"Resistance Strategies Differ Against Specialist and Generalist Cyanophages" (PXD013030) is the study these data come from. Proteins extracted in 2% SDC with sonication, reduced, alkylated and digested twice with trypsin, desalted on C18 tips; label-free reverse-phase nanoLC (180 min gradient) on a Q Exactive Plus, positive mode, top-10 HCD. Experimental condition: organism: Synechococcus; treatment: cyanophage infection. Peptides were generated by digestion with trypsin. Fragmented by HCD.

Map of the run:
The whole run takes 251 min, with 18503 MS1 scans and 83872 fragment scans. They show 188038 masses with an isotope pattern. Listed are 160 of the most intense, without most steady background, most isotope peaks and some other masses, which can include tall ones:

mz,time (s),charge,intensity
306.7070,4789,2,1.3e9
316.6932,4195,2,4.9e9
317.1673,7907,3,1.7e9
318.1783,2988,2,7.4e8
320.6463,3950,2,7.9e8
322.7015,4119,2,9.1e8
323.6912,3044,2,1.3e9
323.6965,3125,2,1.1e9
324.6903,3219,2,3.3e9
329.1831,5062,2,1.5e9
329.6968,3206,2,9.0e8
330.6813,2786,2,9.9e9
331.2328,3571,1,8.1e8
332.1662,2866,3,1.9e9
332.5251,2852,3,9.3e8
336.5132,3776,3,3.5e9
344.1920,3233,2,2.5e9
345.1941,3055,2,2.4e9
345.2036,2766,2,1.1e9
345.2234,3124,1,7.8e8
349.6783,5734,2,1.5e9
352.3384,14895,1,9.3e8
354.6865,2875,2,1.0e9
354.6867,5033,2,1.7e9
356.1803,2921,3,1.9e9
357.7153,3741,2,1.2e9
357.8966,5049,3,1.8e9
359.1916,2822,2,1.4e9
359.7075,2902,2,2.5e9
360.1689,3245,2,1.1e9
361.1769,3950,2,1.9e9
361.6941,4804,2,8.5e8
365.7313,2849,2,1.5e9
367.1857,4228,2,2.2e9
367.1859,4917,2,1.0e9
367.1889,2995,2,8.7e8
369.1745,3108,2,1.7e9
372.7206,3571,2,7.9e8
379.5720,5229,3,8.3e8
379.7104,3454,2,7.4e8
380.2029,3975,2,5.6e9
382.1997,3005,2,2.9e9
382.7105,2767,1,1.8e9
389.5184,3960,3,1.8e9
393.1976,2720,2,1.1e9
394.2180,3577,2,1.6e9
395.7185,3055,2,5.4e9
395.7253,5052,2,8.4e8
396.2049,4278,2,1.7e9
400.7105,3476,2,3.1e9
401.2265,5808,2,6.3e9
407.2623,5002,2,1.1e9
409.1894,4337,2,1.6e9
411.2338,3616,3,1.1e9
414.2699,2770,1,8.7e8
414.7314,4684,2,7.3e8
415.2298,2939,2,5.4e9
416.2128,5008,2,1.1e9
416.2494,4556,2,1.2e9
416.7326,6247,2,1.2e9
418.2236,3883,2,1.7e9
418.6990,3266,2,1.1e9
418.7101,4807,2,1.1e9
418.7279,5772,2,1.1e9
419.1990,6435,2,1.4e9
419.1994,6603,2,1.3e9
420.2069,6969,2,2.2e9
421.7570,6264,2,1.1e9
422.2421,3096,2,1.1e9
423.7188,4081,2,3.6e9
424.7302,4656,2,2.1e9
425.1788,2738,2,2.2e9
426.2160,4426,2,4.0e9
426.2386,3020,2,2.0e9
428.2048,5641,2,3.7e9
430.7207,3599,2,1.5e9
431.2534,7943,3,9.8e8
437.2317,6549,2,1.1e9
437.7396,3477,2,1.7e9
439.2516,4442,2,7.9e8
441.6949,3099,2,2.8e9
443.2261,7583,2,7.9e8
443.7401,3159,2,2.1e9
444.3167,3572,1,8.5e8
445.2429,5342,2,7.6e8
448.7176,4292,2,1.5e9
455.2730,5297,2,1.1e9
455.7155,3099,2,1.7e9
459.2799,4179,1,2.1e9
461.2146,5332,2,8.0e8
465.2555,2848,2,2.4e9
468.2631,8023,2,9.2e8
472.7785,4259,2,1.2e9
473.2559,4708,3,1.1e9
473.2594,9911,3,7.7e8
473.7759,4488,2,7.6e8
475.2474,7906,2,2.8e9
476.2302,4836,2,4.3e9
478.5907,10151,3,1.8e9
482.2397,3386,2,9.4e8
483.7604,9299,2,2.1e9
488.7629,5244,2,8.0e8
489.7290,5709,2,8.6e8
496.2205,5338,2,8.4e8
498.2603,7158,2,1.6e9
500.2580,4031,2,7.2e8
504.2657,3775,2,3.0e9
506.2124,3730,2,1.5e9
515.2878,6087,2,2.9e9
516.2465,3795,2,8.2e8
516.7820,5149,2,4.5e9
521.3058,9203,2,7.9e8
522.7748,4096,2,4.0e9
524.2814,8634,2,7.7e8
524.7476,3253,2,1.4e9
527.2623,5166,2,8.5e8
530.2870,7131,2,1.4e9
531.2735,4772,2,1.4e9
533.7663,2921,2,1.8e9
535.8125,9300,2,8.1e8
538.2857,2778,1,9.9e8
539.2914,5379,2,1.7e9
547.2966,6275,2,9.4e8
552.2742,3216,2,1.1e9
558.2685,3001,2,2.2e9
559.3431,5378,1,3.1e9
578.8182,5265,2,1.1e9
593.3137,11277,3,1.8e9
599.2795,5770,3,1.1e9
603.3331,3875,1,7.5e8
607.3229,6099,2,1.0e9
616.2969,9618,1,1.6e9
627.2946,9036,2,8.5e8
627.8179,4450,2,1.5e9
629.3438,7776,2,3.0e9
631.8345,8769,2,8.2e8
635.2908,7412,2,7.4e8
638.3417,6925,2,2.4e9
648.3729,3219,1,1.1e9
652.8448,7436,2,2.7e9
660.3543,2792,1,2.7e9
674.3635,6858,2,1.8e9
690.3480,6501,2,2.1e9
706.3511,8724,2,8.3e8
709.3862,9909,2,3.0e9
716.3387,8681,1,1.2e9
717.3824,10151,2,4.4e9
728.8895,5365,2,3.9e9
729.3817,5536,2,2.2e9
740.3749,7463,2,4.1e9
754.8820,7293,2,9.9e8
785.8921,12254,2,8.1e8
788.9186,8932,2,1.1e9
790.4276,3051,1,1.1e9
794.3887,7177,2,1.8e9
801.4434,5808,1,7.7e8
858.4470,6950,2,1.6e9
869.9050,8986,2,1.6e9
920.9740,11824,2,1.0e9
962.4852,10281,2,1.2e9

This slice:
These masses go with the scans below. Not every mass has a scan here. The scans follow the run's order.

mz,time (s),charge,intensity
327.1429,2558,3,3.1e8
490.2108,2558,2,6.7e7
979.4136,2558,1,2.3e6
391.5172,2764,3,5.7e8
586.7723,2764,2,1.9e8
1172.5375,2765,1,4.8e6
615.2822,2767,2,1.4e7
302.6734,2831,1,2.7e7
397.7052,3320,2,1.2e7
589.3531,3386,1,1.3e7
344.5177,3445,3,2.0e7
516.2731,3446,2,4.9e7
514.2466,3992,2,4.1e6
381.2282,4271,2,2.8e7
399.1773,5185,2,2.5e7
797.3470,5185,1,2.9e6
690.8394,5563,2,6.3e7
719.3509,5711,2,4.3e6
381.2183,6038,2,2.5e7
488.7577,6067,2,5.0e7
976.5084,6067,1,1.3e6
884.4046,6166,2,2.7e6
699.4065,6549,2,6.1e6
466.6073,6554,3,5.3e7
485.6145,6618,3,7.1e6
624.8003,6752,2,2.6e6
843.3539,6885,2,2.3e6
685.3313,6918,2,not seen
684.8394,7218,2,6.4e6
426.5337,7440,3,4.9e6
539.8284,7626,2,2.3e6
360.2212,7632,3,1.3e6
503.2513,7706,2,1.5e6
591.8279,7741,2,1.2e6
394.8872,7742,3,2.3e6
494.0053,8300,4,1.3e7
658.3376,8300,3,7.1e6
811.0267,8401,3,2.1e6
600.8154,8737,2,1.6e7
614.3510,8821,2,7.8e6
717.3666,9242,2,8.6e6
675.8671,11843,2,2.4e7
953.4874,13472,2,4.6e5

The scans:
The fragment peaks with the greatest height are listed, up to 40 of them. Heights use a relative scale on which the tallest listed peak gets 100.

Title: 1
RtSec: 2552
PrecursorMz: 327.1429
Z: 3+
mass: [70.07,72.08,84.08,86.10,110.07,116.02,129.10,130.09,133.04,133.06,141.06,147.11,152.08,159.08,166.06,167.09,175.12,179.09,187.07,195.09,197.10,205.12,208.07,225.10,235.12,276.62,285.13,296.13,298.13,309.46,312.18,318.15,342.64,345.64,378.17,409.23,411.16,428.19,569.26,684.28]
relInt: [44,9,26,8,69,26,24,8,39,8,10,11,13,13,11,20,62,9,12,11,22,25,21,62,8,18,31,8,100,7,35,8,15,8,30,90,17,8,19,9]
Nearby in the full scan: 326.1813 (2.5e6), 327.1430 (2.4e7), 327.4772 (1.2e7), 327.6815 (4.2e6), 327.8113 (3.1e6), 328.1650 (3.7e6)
Fragment assignments:
175.12  y_1 +R
312.18  y_2 +H
409.23  y_3 +P
205.12  y_3++
569.26  y_4 +C[Carbamidomethyl]
285.13  y_4++
684.28  y_5 +D
342.64  y_5++
378.17  y_6++ +A
298.13  y_7+++ +H
225.10  b_2 +SH
296.13  b_3 +A
411.16  b_4 +D
276.62  y_4-NH3++
197.10  a_2
159.08  internal AD-CO
187.07  internal AD
235.12  internal PH
70.07  Imm-P
110.07  Imm-H
133.04  Imm-C(cam)
Matches:
1. SHADC[Carbamidomethyl]PHR (confidence 0.99)

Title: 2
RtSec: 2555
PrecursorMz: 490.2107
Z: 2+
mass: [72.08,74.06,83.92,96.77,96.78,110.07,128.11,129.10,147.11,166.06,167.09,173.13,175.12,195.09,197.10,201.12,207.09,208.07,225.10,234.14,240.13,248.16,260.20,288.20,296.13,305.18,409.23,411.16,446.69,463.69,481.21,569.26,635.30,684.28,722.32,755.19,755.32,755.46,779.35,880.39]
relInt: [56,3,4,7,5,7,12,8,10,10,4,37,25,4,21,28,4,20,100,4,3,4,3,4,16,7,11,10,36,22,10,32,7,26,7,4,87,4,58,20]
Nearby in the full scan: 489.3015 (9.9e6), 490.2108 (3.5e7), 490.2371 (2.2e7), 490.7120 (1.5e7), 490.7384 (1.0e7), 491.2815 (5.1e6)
The same neutral mass as scan 1, at another charge and at about the same time. Shared peaks include that scan's b_2, b_3, b_4, y_1, y_3, y_4 and y_5.
Fragment assignments:
175.12  y_1 +R
409.23  y_3 +PH
569.26  y_4 +C[Carbamidomethyl]
684.28  y_5 +D
755.32  y_6 +A
446.69  y_7++ +H
225.10  b_2 +SH
296.13  b_3 +A
411.16  b_4 +D
207.09  b_2-H2O
197.10  a_2
481.21  precursor-H2O++
110.07  Imm-H
Matches:
1. SHADC[Carbamidomethyl]PHR (confidence 0.99)
Likely also present: VTGSSGNTEK/2 at m/z 490.24, with y_1 147.11, b_2 201.12, y_6 635.30, y_7 722.32, y_8 779.35, y_9 880.39

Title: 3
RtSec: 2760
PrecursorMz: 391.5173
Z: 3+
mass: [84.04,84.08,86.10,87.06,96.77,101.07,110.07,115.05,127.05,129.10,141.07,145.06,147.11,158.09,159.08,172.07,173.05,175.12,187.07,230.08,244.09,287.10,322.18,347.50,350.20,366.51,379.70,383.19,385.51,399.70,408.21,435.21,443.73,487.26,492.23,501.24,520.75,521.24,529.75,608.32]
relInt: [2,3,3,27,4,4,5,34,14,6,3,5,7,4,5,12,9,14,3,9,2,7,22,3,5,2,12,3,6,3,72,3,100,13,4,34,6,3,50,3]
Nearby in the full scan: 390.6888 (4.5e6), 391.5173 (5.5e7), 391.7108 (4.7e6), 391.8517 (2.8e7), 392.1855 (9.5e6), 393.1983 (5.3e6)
Fragment assignments:
175.12  y_1 +R
487.26  y_5
322.18  y_6++ +R
379.70  y_7++ +D
408.21  y_8++ +G
443.73  y_9++ +A
501.24  y_10++ +D
529.75  y_11++ +G
115.05  b_2 +GG
172.07  b_3 +G
287.10  b_4 +D
158.09  y_1-NH3
399.70  y_8-NH3++
435.21  y_9-NH3++
492.23  y_10-H2O++
520.75  y_11-H2O++
521.24  y_11-NH3++
87.06  a_2
385.51  precursor-H2O+++
127.05  internal SG-H2O
145.06  internal SG
159.08  internal DA-CO
173.05  internal GD
187.07  internal DA
230.08  internal GGD
244.09  internal GDA
Matches:
1. GGGDAGDRPSGAR (confidence 0.99)

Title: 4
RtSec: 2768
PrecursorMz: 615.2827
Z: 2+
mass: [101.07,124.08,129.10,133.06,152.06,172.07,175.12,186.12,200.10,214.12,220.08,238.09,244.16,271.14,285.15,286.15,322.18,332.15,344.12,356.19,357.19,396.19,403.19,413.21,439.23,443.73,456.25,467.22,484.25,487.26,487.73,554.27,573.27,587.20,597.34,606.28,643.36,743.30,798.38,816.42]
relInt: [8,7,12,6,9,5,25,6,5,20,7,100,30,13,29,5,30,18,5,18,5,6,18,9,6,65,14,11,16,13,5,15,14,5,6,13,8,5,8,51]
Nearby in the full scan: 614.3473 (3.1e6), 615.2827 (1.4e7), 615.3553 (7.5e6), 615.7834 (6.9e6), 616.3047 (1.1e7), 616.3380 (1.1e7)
Fragment assignments:
175.12  y_1 +R
487.26  y_5
643.36  y_6 +R
322.18  y_6++
443.73  y_9++ +AGD
172.07  b_2 +[Carbamidomethyl]-GG
344.12  b_4 +GD
587.20  b_7 +AGD
743.30  b_8 +R
286.15  y_3-NH3
798.38  y_8-NH3
606.28  precursor-H2O++
Matches:
1. [Carbamidomethyl]-GGGDAGDRPSGAR (confidence 0.30)
2. GGGD[Carbamidomethyl]AGDRPSGAR (confidence 0.05)
3. other (confidence 0.65)
The peaks do not settle the modification site.

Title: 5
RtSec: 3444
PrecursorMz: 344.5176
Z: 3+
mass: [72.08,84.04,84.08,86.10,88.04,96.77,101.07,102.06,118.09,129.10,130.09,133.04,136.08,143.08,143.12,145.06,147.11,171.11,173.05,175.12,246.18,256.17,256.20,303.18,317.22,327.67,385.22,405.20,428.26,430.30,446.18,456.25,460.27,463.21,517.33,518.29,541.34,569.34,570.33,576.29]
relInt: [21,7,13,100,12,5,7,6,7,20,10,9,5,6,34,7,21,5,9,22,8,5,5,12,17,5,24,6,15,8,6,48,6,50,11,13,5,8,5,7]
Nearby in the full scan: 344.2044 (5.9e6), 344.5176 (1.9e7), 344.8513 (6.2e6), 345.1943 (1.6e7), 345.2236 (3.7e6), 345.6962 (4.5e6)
Fragment assignments:
175.12  y_1 +R
303.18  y_2 +Q
463.21  y_3 +C[Carbamidomethyl]
576.29  y_4 +L
256.17  b_2 +RV
385.22  b_3 +E
456.25  b_4 +A
569.34  b_5 +L
446.18  y_3-NH3
428.26  a_4
541.34  a_5
72.08  Imm-V
84.04  Imm-E-H2O
86.10  Imm-L/I
101.07  Imm-Q
102.06  Imm-E
133.04  Imm-C(cam)
Matches:
1. RVEALC[Carbamidomethyl]QR (confidence 0.99)

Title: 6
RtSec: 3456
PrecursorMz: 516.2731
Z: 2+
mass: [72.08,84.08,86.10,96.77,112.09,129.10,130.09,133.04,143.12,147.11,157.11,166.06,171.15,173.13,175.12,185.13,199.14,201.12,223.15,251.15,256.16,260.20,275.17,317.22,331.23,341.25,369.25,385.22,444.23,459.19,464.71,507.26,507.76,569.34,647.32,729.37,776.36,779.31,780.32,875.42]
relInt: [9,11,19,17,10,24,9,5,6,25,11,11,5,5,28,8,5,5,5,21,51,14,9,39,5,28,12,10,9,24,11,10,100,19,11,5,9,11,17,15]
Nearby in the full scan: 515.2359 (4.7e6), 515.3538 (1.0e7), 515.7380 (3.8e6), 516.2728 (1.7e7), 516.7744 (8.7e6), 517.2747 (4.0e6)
The same neutral mass as scan 5, at another charge and at about the same time. Shared peaks include scan 5's b_3, b_5 and y_1.
Fragment assignments:
175.12  y_1 +R
647.32  y_5
776.36  y_6 +E
875.42  y_7 +V
385.22  b_3 +RVE
569.34  b_5 +AL
729.37  b_6 +C[Carbamidomethyl]
157.11  y_1-H2O
507.26  precursor-H2O++
507.76  precursor-NH3++
72.08  Imm-V
86.10  Imm-L/I
112.09  Imm-R-NH3
133.04  Imm-C(cam)
Matches:
1. RVEALC[Carbamidomethyl]QR (confidence 0.99)

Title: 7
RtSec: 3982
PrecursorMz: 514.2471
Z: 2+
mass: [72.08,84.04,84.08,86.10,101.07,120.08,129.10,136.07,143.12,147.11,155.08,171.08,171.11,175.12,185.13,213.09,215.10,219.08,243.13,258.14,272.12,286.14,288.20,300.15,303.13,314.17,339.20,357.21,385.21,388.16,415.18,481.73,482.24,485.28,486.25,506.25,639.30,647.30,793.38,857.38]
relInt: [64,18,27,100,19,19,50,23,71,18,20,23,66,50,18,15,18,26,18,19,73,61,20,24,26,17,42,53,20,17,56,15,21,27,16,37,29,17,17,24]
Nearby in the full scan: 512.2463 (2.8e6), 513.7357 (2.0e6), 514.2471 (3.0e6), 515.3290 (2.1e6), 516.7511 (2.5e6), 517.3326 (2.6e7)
Fragment assignments:
175.12  y_1 +R
639.30  y_5
857.38  y_7 +AM[Oxidation]
171.11  b_2 +AV
793.38  y_7-CH4SO
143.12  a_2
72.08  Imm-V
84.04  Imm-E-H2O
136.07  Imm-Y
Matches:
1. AVAM[Oxidation]AYETR (confidence 0.90)

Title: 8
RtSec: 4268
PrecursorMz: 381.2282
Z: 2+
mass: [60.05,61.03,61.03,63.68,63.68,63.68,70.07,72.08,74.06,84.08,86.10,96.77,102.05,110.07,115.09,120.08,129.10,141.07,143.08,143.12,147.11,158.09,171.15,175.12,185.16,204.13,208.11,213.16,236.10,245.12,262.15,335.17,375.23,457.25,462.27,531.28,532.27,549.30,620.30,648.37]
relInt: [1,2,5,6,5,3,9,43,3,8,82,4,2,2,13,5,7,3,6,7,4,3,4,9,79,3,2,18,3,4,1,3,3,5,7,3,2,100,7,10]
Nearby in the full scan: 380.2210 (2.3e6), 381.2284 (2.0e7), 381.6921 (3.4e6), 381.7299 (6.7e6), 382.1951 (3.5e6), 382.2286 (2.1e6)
Fragment assignments:
175.12  y_1 +R
262.15  y_2 +S
375.23  y_3 +L
462.27  y_4 +S
549.30  y_5 +S
648.37  y_6 +V
213.16  b_2 +LV
158.09  y_1-NH3
245.12  y_2-NH3
531.28  y_5-H2O
532.27  y_5-NH3
185.16  a_2
60.05  Imm-S
72.08  Imm-V
86.10  Imm-L/I
Matches:
1. LVSSLSR (confidence 0.99)

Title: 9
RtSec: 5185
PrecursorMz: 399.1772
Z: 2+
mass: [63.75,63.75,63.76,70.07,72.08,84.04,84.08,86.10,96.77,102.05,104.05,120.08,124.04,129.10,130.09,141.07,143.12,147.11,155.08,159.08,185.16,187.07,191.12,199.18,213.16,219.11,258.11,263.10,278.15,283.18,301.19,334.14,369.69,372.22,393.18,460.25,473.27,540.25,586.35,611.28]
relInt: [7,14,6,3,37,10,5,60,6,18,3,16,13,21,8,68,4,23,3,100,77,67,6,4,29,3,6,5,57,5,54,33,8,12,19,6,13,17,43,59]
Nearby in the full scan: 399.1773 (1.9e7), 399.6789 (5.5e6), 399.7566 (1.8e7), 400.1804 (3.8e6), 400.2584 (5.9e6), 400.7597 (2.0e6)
Fragment assignments:
147.11  y_1 +K
278.15  y_2 +M
393.18  y_3 +D
540.25  y_4 +F
611.28  y_5 +A
187.07  b_2 +GE
258.11  b_3 +A
129.10  y_1-H2O
130.09  y_1-NH3
159.08  a_2
334.14  internal AFD
84.04  Imm-E-H2O
84.08  Imm-K-NH3
102.05  Imm-E
104.05  Imm-M
120.08  Imm-F
Matches:
1. GEAFDMK (confidence 0.98)
Likely also present: VILTAPGK/2 at m/z 399.76, with b_2 213.16, y_3 301.19, y_4 372.22, y_5 473.27, y_6 586.35

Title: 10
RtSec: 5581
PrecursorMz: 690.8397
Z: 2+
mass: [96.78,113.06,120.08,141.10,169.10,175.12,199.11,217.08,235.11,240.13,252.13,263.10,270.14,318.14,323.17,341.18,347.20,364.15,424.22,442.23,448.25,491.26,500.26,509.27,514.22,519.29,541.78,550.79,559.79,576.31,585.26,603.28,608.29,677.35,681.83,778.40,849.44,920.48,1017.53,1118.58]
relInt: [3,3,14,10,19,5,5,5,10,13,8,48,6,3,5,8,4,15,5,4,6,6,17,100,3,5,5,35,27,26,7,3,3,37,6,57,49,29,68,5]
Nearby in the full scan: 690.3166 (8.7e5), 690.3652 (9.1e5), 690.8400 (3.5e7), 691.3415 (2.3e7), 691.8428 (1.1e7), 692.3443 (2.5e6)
Fragment assignments:
175.12  y_1 +R
347.20  y_3 +TA
448.25  y_4 +T
519.29  y_5 +A
576.31  y_6 +G
677.35  y_7 +T
778.40  y_8 +T
849.44  y_9 +A
920.48  y_10 +A
1017.53  y_11 +P
509.27  y_11++
1118.58  y_12 +T
559.79  y_12++
263.10  b_2 +FD
364.15  b_3 +T
603.28  b_6 +PAA
500.26  y_11-H2O++
550.79  y_12-H2O++
608.29  y_13-H2O++
514.22  b_5-H2O
585.26  b_6-H2O
235.11  a_2
681.83  precursor-H2O++
141.10  internal PA-CO
169.10  internal PA
199.11  internal TP
217.08  internal DT
240.13  internal PAA
252.13  internal TPA-H2O
270.14  internal TPA
341.18  internal TPAA
442.23  internal PAATT
120.08  Imm-F
Matches:
1. FDTPAATTGATTAR (confidence 0.99)

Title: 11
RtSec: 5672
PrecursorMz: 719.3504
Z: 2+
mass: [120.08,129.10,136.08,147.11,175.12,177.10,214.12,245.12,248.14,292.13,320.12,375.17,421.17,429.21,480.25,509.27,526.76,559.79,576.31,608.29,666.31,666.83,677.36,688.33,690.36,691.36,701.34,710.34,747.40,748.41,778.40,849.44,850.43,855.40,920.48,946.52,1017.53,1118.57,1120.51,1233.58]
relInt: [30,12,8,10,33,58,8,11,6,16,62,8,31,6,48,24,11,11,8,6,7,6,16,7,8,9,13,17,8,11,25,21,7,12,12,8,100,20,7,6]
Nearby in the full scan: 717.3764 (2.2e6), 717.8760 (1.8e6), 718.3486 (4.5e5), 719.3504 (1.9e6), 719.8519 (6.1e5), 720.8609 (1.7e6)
Compared with scan 10, this peptide measures about 57.02 Da heavier. Recurring here: scan 10's y_7, y_8, y_9, y_10, y_11, y_11++, y_12 and y_12++. Shifted by that mass: scan 10's b_2 to 320.12, b_3 to 421.17.
Fragment assignments:
175.12  y_1 +R
576.31  y_6
677.36  y_7 +T
778.40  y_8 +T
849.44  y_9 +A
920.48  y_10 +A
1017.53  y_11 +P
509.27  y_11++
1118.57  y_12 +T
559.79  y_12++
320.12  b_2 +[Carbamidomethyl]-FD
421.17  b_3 +T
177.10  a_1
292.13  a_2
710.34  precursor-H2O++
120.08  Imm-F
Matches:
1. [Carbamidomethyl]-FDTPAATTGATTAR (confidence 0.65)
2. FD[Carbamidomethyl]TPAATTGATTAR (confidence 0.05)
3. other (confidence 0.30)
The peaks do not settle the modification site.

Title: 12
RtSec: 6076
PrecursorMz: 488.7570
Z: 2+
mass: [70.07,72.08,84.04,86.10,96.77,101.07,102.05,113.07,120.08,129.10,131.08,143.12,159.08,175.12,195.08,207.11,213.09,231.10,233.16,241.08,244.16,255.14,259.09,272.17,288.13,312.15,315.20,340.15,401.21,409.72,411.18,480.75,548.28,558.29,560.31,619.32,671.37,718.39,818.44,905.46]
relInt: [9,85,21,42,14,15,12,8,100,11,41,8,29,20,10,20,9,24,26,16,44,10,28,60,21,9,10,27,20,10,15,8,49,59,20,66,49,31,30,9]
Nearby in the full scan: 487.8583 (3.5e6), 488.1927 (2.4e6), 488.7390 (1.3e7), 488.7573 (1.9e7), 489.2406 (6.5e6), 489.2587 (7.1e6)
Fragment assignments:
244.16  y_2 +PK
315.20  y_3 +A
558.29  y_5 +NE
671.37  y_6 +I
818.44  y_7 +F
409.72  y_7++
905.46  y_8 +S
159.08  b_2 +AS
129.10  y_1-H2O
288.13  b_3-H2O
401.21  b_4-H2O
131.08  a_2
70.07  Imm-P
84.04  Imm-E-H2O
86.10  Imm-L/I
102.05  Imm-E
120.08  Imm-F
Matches:
1. ASFINEAPK (confidence 0.99)

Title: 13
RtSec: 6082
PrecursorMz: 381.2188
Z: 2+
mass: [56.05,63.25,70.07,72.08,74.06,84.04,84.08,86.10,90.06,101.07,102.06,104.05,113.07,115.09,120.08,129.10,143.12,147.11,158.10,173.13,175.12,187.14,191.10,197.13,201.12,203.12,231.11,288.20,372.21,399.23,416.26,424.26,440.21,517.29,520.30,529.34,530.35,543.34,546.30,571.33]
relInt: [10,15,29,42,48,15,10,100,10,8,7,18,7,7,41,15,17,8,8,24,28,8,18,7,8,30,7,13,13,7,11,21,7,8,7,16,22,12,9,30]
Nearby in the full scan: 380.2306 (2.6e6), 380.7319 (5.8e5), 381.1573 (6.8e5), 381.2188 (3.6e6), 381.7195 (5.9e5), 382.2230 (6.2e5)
Fragment assignments:
90.06  y_1 +A
191.10  y_2 +T
424.26  b_4
571.33  b_5 +F
543.34  a_5
372.21  precursor-H2O++
70.07  Imm-P
72.08  Imm-V
74.06  Imm-T
120.08  Imm-F
Matches:
1. RVPAFTA (confidence 0.35)
2. other (confidence 0.65)

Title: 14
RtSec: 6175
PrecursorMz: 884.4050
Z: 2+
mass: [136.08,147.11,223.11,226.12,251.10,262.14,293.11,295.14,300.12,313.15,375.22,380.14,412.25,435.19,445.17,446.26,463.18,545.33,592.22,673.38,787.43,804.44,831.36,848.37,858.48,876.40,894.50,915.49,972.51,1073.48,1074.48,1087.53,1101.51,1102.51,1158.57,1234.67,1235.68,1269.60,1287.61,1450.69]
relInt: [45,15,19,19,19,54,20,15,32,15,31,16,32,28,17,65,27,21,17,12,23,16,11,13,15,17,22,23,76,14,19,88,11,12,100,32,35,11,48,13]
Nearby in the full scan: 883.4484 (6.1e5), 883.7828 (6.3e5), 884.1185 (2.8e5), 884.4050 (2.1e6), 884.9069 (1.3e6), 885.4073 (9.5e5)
Fragment assignments:
147.11  y_1 +K
262.14  y_2 +D
375.22  y_3 +I
446.26  y_4 +A
545.33  y_5 +V
673.38  y_6 +Q
787.43  y_7 +N
915.49  y_9 +GA
972.51  y_10 +G
1087.53  y_11 +D
1158.57  y_12 +A
1287.61  y_13 +E
1269.60  y_13-H2O
300.12  b_3-H2O
463.18  b_4-H2O
592.22  b_5-H2O
223.11  internal SY-CO
251.10  internal SY
293.11  internal YE
380.14  internal SYE
412.25  internal QVAI
136.08  Imm-Y
Matches:
1. ETSYEADGGANQVAIDK (confidence 0.99)

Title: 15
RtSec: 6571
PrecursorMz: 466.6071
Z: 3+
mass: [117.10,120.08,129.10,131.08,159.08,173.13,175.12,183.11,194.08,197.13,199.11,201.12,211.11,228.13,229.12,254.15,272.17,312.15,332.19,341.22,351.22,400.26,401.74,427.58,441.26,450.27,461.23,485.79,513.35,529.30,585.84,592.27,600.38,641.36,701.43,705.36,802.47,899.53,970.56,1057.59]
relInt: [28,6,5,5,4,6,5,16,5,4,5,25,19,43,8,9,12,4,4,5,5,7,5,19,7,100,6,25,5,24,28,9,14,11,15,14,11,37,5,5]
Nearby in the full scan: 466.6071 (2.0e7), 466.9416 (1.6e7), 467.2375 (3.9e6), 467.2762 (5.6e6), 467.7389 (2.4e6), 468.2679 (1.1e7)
Fragment assignments:
175.12  y_1 +R
272.17  y_2 +P
400.26  y_3 +K
513.35  y_4 +L
600.38  y_5 +S
701.43  y_6 +T
351.22  y_6++
802.47  y_7 +T
401.74  y_7++
899.53  y_8 +P
450.27  y_8++
970.56  y_9 +A
485.79  y_9++
1057.59  y_10 +S
529.30  y_10++
585.84  y_11++ +L
228.13  b_2 +VQ
341.22  b_3 +L
441.26  y_8-H2O++
641.36  y_12-NH3++
211.11  b_2-NH3
131.08  internal SA-CO
159.08  internal SA
173.13  internal LS-CO
183.11  internal LS-H2O
199.11  internal PT
201.12  internal LS
Matches:
1. VQLSAPTTSLKPR (confidence 0.99)

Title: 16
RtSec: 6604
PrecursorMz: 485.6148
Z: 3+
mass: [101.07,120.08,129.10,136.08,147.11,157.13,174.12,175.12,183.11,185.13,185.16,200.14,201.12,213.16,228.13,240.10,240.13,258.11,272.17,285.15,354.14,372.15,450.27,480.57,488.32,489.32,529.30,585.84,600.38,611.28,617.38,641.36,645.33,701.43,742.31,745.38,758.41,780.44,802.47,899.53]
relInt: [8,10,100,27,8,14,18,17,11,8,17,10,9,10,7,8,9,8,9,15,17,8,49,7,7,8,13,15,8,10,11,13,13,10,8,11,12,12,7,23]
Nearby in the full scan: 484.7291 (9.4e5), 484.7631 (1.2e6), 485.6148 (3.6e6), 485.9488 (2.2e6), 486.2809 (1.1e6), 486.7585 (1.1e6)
Against scan 15, this peptide measures about 57.02 Da heavier. Shared peaks include that scan's y_2, y_5, y_6, y_7, y_8, y_8++, y_10++ and y_11++. Moved by the same mass: that scan's b_2 to 285.15.
Fragment assignments:
175.12  y_1 +R
272.17  y_2 +P
600.38  y_5 +SLK
701.43  y_6 +T
802.47  y_7 +T
899.53  y_8 +P
450.27  y_8++
529.30  y_10++ +SA
585.84  y_11++ +L
285.15  b_2 +[Carbamidomethyl]-VQ
641.36  y_12-NH3++
129.10  a_1
183.11  internal LS-H2O
201.12  internal LS
101.07  Imm-Q
Matches:
1. [Carbamidomethyl]-VQLSAPTTSLKPR (confidence 0.70)
2. other (confidence 0.30)

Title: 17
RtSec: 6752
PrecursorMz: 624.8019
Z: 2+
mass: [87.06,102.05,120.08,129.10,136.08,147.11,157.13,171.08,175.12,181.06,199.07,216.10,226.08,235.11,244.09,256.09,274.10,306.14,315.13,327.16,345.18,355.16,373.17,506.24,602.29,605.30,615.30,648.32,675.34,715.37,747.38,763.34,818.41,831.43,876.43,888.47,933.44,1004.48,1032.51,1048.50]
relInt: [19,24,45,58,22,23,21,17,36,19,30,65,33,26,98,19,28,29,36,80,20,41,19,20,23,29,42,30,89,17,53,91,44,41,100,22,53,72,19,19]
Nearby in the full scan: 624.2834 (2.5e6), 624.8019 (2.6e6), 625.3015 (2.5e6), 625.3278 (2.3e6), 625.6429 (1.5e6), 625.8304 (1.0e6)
Fragment assignments:
147.11  y_1 +K
648.32  y_6
763.34  y_7 +N[Deamidated]
876.43  y_8 +I
1032.51  y_10 +GV
274.10  b_3 +ESG
373.17  b_4 +V
129.10  y_1-H2O
199.07  b_2-H2O
256.09  b_3-H2O
355.16  b_4-H2O
102.05  a_1
345.18  a_4
Matches:
1. ESGVIN[Deamidated]ADDLSK (confidence 0.99)

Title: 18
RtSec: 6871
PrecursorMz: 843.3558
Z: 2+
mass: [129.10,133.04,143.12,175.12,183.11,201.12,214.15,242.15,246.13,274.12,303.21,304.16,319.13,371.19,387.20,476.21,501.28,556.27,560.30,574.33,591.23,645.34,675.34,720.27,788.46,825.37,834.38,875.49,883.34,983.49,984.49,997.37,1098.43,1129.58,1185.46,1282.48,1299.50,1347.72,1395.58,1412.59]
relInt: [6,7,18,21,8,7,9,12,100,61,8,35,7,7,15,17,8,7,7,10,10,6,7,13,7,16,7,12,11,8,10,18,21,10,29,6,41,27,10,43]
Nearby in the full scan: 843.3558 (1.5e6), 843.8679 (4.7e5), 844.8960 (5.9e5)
Fragment assignments:
175.12  y_1 +R
304.16  y_2 +E
476.21  y_4 +GD
591.23  y_5 +D
720.27  y_6 +E
883.34  y_7 +Y
997.37  y_8 +N
1098.43  y_9 +T
1185.46  y_10 +S
1299.50  y_11 +N
1412.59  y_12 +L
274.12  b_2 +C[Carbamidomethyl]I
387.20  b_3 +L
1282.48  y_11-NH3
133.04  a_1
246.13  a_2
Matches:
1. C[Carbamidomethyl]ILNSTNYEDGDER (confidence 0.99)

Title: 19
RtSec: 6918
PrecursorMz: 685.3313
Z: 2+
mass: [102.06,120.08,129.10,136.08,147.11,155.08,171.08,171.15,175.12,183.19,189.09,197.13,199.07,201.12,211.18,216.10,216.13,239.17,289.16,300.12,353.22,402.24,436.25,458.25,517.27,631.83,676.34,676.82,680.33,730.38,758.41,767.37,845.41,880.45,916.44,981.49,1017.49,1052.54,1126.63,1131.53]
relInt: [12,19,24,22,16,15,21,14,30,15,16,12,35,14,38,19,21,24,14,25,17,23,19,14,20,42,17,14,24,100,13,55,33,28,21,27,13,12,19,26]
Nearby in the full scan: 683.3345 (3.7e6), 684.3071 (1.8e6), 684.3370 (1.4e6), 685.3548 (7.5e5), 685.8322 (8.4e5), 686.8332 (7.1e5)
Fragment assignments:
175.12  y_1 +R
402.24  y_3 +NL
517.27  y_4 +N[Deamidated]
680.33  y_5 +Y
767.37  y_6 +S
880.45  y_7 +L
981.49  y_8 +T
1052.54  y_9 +A
189.09  b_2 +ST
171.08  b_2-H2O
300.12  b_3-H2O
676.82  precursor-NH3++
102.06  Imm-E
136.08  Imm-Y
Matches:
1. STEATLSYN[Deamidated]NLR (confidence 0.98)

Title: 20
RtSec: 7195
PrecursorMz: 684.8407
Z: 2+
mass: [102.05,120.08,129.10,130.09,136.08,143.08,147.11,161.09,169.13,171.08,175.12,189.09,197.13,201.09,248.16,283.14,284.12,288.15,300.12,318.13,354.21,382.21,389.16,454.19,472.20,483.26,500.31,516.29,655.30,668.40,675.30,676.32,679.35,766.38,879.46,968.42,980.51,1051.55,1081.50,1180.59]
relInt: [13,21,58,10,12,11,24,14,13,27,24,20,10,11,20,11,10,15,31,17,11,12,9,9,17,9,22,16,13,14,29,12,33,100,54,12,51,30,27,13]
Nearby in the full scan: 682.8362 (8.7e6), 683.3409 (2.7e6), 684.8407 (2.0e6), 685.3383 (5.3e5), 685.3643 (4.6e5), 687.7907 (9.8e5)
Against scan 19, this peptide measures about 0.98 Da lighter. Shared peaks include that scan's b_2 and y_1. Shifted by that mass: scan 19's y_4 to 516.29, y_5 to 679.35, y_6 to 766.38, y_7 to 879.46, y_8 to 980.51.
Fragment assignments:
175.12  y_1 +R
516.29  y_4 +NNL
679.35  y_5 +Y
766.38  y_6 +S
879.46  y_7 +L
980.51  y_8 +T
1051.55  y_9 +A
1180.59  y_10 +E
189.09  b_2 +ST
318.13  b_3 +E
389.16  b_4 +A
171.08  b_2-H2O
300.12  b_3-H2O
472.20  b_5-H2O
161.09  a_2
201.09  internal EA
102.05  Imm-E
136.08  Imm-Y
Matches:
1. STEATLSYNNLR (confidence 0.99)

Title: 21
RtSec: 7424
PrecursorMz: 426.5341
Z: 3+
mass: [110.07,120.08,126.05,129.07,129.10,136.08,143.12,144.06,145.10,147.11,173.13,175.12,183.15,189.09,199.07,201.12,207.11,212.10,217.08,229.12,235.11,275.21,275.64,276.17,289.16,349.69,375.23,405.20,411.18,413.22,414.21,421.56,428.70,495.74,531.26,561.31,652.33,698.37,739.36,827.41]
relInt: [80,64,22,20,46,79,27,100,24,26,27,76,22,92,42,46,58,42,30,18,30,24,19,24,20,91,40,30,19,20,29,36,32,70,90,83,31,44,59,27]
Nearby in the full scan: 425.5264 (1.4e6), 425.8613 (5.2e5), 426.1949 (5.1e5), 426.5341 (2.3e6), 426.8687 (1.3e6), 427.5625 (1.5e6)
Fragment assignments:
175.12  y_1 +R
276.17  y_2 +T
375.23  y_3 +V
561.31  y_4 +W
698.37  y_5 +H
349.69  y_5++
827.41  y_6 +E
414.21  y_6++
495.74  y_7++ +Y
531.26  y_8++ +A
217.08  b_2 +DT
405.20  y_6-H2O++
199.07  b_2-H2O
189.09  a_2
173.13  internal VT-CO
201.12  internal VT
207.11  internal AY-CO
235.11  internal AY
110.07  Imm-H
136.08  Imm-Y
Matches:
1. DTAYEHWVTR (confidence 0.99)

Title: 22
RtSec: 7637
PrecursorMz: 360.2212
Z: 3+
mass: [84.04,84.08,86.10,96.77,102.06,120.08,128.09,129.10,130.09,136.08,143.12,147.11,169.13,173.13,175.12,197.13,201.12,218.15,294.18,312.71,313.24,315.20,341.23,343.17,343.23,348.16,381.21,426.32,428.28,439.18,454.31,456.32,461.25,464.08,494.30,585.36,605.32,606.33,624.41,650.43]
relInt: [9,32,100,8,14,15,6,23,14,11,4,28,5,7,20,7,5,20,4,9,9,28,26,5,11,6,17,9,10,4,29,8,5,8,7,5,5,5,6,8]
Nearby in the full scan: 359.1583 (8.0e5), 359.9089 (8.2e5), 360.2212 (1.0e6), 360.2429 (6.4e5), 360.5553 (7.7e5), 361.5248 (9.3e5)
Fragment assignments:
147.11  y_1 +K
218.15  y_2 +A
381.21  y_3 +Y
494.30  y_4 +I
343.23  b_3 +KTI
456.32  b_4 +L
585.36  b_5 +E
129.10  y_1-H2O
130.09  y_1-NH3
201.12  y_2-NH3
605.32  y_5-H2O
84.04  Imm-E-H2O
84.08  Imm-K-NH3
86.10  Imm-L/I
102.06  Imm-E
136.08  Imm-Y
Matches:
1. KTILEIYAK (confidence 0.99)

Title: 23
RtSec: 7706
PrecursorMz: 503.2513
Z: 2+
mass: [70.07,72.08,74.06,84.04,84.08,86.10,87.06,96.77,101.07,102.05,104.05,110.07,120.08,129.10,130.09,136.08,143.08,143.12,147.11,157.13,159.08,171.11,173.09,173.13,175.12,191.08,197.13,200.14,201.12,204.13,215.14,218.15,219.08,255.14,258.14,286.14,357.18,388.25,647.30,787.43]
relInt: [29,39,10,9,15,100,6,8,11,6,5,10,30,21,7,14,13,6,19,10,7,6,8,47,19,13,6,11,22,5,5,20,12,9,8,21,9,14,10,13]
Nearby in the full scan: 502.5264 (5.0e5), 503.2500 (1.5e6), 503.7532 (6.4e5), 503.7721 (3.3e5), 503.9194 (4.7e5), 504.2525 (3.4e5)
Fragment assignments:
175.12  y_1 +R
787.43  y_7
219.08  b_2 +SM
191.08  a_2
84.04  Imm-E-H2O
86.10  Imm-L/I
102.05  Imm-E
104.05  Imm-M
Matches:
1. SMAELELGR (confidence 0.45)
2. other (confidence 0.55)

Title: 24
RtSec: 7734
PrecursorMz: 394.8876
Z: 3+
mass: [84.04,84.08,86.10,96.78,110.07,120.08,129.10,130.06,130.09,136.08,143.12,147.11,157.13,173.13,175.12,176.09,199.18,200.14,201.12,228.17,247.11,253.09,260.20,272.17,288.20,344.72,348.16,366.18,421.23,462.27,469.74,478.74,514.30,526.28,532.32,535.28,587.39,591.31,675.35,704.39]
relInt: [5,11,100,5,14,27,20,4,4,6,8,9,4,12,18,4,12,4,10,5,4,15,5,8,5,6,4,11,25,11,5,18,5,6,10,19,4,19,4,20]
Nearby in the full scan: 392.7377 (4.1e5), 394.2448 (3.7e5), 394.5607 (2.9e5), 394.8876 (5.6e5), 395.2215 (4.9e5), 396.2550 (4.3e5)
Fragment assignments:
175.12  y_1 +R
288.20  y_2 +L
462.27  y_4 +SS
591.31  y_5 +E
704.39  y_6 +L
421.23  y_7++ +H
478.74  y_8++ +D
535.28  y_9++ +L
469.74  y_8-H2O++
526.28  y_9-H2O++
199.18  a_2
173.13  internal SL-CO
201.12  internal SL
253.09  internal DH
366.18  internal LDH
84.04  Imm-E-H2O
86.10  Imm-L/I
110.07  Imm-H
Matches:
1. LLDHLESSLR (confidence 0.99)

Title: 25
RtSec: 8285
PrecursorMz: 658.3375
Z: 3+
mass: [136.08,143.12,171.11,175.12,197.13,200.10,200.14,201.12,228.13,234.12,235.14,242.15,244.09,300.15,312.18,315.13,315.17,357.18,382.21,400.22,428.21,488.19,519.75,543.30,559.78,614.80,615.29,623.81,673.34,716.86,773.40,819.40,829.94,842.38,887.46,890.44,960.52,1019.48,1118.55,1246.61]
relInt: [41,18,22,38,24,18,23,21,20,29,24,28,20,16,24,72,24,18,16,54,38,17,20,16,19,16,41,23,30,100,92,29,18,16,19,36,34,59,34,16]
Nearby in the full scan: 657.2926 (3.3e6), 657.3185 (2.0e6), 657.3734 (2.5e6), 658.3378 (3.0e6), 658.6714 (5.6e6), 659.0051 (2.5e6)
Fragment assignments:
175.12  y_1 +R
312.18  y_2 +H
819.40  y_6
890.44  y_7 +A
1019.48  y_8 +E
1118.55  y_9 +V
559.78  y_9++
1246.61  y_10 +Q
623.81  y_10++
673.34  y_11++ +V
716.86  y_12++ +S
773.40  y_13++ +I
829.94  y_14++ +I
887.46  y_15++ +D
200.10  b_3 +AGA
315.13  b_4 +D
428.21  b_5 +I
614.80  y_10-H2O++
615.29  y_10-NH3++
400.22  a_5
200.14  internal VQ-CO
201.12  internal IS
228.13  internal VQ
244.09  internal GAD
300.15  internal ADI
315.17  internal SVQ
357.18  internal QVE
Matches:
1. AGADIISVQVEAC[Carbamidomethyl]PHLHR (confidence 0.99)

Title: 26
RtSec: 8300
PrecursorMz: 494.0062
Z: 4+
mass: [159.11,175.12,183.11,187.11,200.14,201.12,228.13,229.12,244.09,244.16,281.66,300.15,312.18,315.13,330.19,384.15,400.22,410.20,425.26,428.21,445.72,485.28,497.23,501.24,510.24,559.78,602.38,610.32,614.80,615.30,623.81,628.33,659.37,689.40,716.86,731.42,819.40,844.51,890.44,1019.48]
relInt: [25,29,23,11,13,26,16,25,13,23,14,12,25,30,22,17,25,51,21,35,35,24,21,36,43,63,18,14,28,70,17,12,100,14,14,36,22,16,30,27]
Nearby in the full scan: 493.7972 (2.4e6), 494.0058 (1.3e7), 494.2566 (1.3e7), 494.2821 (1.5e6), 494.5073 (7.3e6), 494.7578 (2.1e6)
The same neutral mass as scan 25, at another charge and at about the same time. Recurring here: that scan's y_1, y_2, y_6, y_7, y_8, y_9++, y_10++ and y_12++.
Fragment assignments:
175.12  y_1 +R
312.18  y_2 +H
425.26  y_3 +L
281.66  y_4++ +H
659.37  y_5 +P
330.19  y_5++
819.40  y_6 +C[Carbamidomethyl]
410.20  y_6++
890.44  y_7 +A
445.72  y_7++
1019.48  y_8 +E
510.24  y_8++
559.78  y_9++ +V
623.81  y_10++ +Q
716.86  y_12++ +SV
315.13  b_4
428.21  b_5 +I
628.33  b_7 +IS
501.24  y_8-H2O++
614.80  y_10-H2O++
615.30  y_10-NH3++
610.32  b_7-H2O
400.22  a_5
159.11  internal SV-CO
183.11  internal IS-H2O
187.11  internal SV
200.14  internal VQ-CO
201.12  internal IS
228.13  internal VQ
229.12  internal DI
244.09  internal GAD
300.15  internal ADI
Matches:
1. AGADIISVQVEAC[Carbamidomethyl]PHLHR (confidence 0.99)

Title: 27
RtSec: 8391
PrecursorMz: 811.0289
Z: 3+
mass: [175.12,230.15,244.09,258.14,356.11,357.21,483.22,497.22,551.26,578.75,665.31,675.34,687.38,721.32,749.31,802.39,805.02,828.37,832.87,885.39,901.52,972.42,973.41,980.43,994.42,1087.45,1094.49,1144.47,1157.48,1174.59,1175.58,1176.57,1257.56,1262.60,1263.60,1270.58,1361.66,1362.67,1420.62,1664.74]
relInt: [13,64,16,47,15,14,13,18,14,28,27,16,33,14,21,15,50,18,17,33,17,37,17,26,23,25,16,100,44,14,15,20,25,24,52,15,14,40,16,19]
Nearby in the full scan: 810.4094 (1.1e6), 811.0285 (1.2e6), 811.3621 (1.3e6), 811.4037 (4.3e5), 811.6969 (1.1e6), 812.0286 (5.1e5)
Fragment assignments:
551.26  y_5
665.31  y_6 +N
828.37  y_7 +Y
885.39  y_8 +G
972.42  y_9 +S
1087.45  y_10 +D
1144.47  y_11 +G
1257.56  y_12 +I
1420.62  y_13 +Y
1664.74  y_15 +PF
832.87  y_15++
980.43  y_18++ +ASH
1094.49  y_20++ +EV
244.09  b_2 +QD
230.15  y_2-H2O
356.11  b_3-NH3
749.31  b_7-H2O
994.42  b_9-NH3
497.22  b_9-H2O++
1157.48  b_10-NH3
578.75  b_10-H2O++
721.32  b_13-H2O++
805.02  precursor-H2O+++
258.14  internal VAS
Matches:
1. QDEVASHPFYIGDSGYNTDSTK (confidence 0.99)

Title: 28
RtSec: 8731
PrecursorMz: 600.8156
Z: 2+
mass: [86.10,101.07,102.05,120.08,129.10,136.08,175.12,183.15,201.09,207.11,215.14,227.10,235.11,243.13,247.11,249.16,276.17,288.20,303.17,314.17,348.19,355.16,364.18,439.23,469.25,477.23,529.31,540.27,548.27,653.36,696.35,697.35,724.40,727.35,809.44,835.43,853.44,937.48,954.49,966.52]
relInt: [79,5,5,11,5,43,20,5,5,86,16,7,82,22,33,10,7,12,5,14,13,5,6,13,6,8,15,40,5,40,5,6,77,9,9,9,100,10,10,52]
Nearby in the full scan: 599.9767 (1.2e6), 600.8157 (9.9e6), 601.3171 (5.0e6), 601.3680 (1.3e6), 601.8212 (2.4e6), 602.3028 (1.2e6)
Fragment assignments:
175.12  y_1 +R
276.17  y_2 +T
439.23  y_3 +Y
540.27  y_4 +T
653.36  y_5 +L
724.40  y_6 +A
853.44  y_7 +E
966.52  y_8 +I
235.11  b_2 +AY
348.19  b_3 +I
477.23  b_4 +E
548.27  b_5 +A
835.43  y_7-H2O
207.11  a_2
201.09  internal EA
215.14  internal LT
243.13  internal IE
314.17  internal IEA
86.10  Imm-L/I
102.05  Imm-E
136.08  Imm-Y
Matches:
1. AYIEALTYTR (confidence 0.99)

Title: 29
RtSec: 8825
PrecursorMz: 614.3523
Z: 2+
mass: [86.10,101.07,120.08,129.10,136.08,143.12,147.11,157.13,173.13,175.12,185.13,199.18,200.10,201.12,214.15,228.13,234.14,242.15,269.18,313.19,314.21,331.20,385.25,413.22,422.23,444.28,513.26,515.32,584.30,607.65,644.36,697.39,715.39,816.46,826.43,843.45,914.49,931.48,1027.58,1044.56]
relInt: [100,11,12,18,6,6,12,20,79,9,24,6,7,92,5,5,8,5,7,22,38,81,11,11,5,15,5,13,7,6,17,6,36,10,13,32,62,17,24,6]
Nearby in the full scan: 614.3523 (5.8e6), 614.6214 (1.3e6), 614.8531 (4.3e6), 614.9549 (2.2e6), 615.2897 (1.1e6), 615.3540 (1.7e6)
Fragment assignments:
147.11  y_1 +K
234.14  y_2 +S
331.20  y_3 +P
444.28  y_4 +L
515.32  y_5 +A
644.36  y_6 +E
715.39  y_7 +A
843.45  y_8 +Q
422.23  y_8++
914.49  y_9 +A
1027.58  y_10 +L
201.12  b_2 +SL
314.21  b_3 +L
385.25  b_4 +A
129.10  y_1-H2O
313.19  y_3-H2O
697.39  y_7-H2O
826.43  y_8-NH3
413.22  y_8-H2O++
173.13  a_2
157.13  internal LA-CO
185.13  internal LA
200.10  internal AQ
86.10  Imm-L/I
101.07  Imm-Q
Matches:
1. SLLAQAEALPSK (confidence 0.99)

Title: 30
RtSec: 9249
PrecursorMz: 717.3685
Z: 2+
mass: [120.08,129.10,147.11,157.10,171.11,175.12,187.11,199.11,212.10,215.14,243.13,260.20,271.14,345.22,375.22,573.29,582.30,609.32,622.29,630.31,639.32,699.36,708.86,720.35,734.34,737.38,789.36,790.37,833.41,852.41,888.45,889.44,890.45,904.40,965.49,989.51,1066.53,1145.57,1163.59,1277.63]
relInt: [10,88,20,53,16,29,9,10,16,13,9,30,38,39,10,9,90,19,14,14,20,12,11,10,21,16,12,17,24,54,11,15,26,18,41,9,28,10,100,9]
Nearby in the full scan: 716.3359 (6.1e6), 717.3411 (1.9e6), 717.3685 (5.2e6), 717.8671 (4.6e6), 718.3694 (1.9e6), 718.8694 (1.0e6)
Fragment assignments:
147.11  y_1 +K
260.20  y_2 +L
375.22  y_3 +D
609.32  y_5 +SF
737.38  y_6 +Q
852.41  y_7 +D
965.49  y_8 +L
1066.53  y_9 +T
1163.59  y_10 +P
582.30  y_10++
1277.63  y_11 +N
639.32  y_11++
157.10  b_2 +GV
271.14  b_3 +N
1145.57  y_10-H2O
573.29  y_10-H2O++
630.31  y_11-H2O++
129.10  a_2
171.11  internal PT-CO
199.11  internal PT
212.10  internal NP
215.14  internal TL
120.08  Imm-F
Matches:
1. GVNPTLDQSFDLK (confidence 0.99)

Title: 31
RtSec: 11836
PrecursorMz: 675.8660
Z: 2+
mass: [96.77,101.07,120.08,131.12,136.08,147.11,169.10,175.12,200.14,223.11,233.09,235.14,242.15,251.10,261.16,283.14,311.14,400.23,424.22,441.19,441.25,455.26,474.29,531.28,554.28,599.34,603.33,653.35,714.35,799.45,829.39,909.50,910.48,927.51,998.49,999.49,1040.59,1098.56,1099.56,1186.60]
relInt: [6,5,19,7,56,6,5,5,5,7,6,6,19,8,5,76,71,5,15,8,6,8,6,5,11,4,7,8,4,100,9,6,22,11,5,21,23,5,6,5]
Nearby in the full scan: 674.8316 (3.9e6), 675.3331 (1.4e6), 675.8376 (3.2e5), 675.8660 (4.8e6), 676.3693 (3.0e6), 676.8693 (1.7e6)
Fragment assignments:
147.11  y_1 +K
474.29  y_4 +DLV
603.33  y_5 +E
799.45  y_7 +PV
400.23  y_7++
927.51  y_8 +Q
1040.59  y_9 +L
311.14  b_2 +YF
424.22  b_3 +L
909.50  y_8-H2O
910.48  y_8-NH3
455.26  y_8-H2O++
1186.60  b_10-H2O
283.14  a_2
242.15  internal LQ
261.16  internal FL
441.19  internal PVED
554.28  internal PVEDL
653.35  internal PVEDLV
101.07  Imm-Q
120.08  Imm-F
136.08  Imm-Y
Matches:
1. YFLQPVEDLVK (confidence 0.99)

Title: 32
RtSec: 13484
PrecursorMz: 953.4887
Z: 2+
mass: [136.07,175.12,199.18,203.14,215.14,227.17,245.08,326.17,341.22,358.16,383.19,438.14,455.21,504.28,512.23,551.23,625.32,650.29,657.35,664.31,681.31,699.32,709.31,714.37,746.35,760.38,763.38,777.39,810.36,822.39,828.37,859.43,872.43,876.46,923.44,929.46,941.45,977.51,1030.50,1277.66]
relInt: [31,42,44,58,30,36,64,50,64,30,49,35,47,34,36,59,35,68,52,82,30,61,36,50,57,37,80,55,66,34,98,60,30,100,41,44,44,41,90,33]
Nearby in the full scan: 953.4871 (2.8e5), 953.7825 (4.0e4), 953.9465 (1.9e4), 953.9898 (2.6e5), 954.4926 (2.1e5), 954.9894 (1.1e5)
Fragment assignments:
203.14  y_2 +LA
657.35  y_6
714.37  y_7 +G
872.43  y_9 +GT
929.46  y_10 +G
1030.50  y_11 +T
227.17  b_2 +LI
341.22  b_3 +N
504.28  b_4 +Y
664.31  b_5 +C[Carbamidomethyl]
777.39  b_6 +L
876.46  b_7 +V
977.51  b_8 +T
760.38  b_6-NH3
859.43  b_7-NH3
199.18  a_2
245.08  internal DE
326.17  internal PLD
358.16  internal LDE
383.19  internal GPLD
438.14  internal NYC[Carbamidomethyl]
455.21  internal PLDE
551.23  internal INYC[Carbamidomethyl]
136.07  Imm-Y
Matches:
1. LINYC[Carbamidomethyl]LVTGGTGPLDELA (confidence 0.99)

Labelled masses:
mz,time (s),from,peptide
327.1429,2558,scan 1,SHADC[Carbamidomethyl]PHR
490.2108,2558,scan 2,SHADC[Carbamidomethyl]PHR
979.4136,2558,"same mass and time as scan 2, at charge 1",SHADC[Carbamidomethyl]PHR
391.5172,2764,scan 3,GGGDAGDRPSGAR
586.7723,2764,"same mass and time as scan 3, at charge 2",GGGDAGDRPSGAR
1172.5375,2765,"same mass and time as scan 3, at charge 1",GGGDAGDRPSGAR
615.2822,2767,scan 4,[Carbamidomethyl]-GGGDAGDRPSGAR (only a guess)
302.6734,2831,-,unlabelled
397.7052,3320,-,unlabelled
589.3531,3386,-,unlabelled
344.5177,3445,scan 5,RVEALC[Carbamidomethyl]QR
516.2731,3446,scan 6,RVEALC[Carbamidomethyl]QR
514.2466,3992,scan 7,AVAM[Oxidation]AYETR
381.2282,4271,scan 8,LVSSLSR
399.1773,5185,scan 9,GEAFDMK
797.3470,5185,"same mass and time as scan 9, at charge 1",GEAFDMK
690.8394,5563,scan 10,FDTPAATTGATTAR
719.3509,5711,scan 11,[Carbamidomethyl]-FDTPAATTGATTAR (uncertain)
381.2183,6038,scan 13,RVPAFTA (only a guess)
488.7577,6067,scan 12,ASFINEAPK
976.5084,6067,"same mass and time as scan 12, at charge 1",ASFINEAPK
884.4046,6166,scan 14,ETSYEADGGANQVAIDK
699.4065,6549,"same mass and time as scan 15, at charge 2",VQLSAPTTSLKPR
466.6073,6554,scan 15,VQLSAPTTSLKPR
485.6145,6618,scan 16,[Carbamidomethyl]-VQLSAPTTSLKPR (uncertain)
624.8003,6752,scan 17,ESGVIN[Deamidated]ADDLSK
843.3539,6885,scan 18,C[Carbamidomethyl]ILNSTNYEDGDER
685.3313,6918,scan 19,STEATLSYN[Deamidated]NLR
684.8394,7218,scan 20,STEATLSYNNLR
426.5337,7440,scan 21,DTAYEHWVTR
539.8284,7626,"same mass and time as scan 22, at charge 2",KTILEIYAK
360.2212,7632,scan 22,KTILEIYAK
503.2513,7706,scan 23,SMAELELGR (only a guess)
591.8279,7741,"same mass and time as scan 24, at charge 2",LLDHLESSLR
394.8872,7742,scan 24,LLDHLESSLR
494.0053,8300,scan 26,AGADIISVQVEAC[Carbamidomethyl]PHLHR
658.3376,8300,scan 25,AGADIISVQVEAC[Carbamidomethyl]PHLHR
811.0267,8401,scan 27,QDEVASHPFYIGDSGYNTDSTK
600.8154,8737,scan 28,AYIEALTYTR
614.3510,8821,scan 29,SLLAQAEALPSK
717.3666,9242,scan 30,GVNPTLDQSFDLK
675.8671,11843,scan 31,YFLQPVEDLVK
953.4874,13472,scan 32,LINYC[Carbamidomethyl]LVTGGTGPLDELA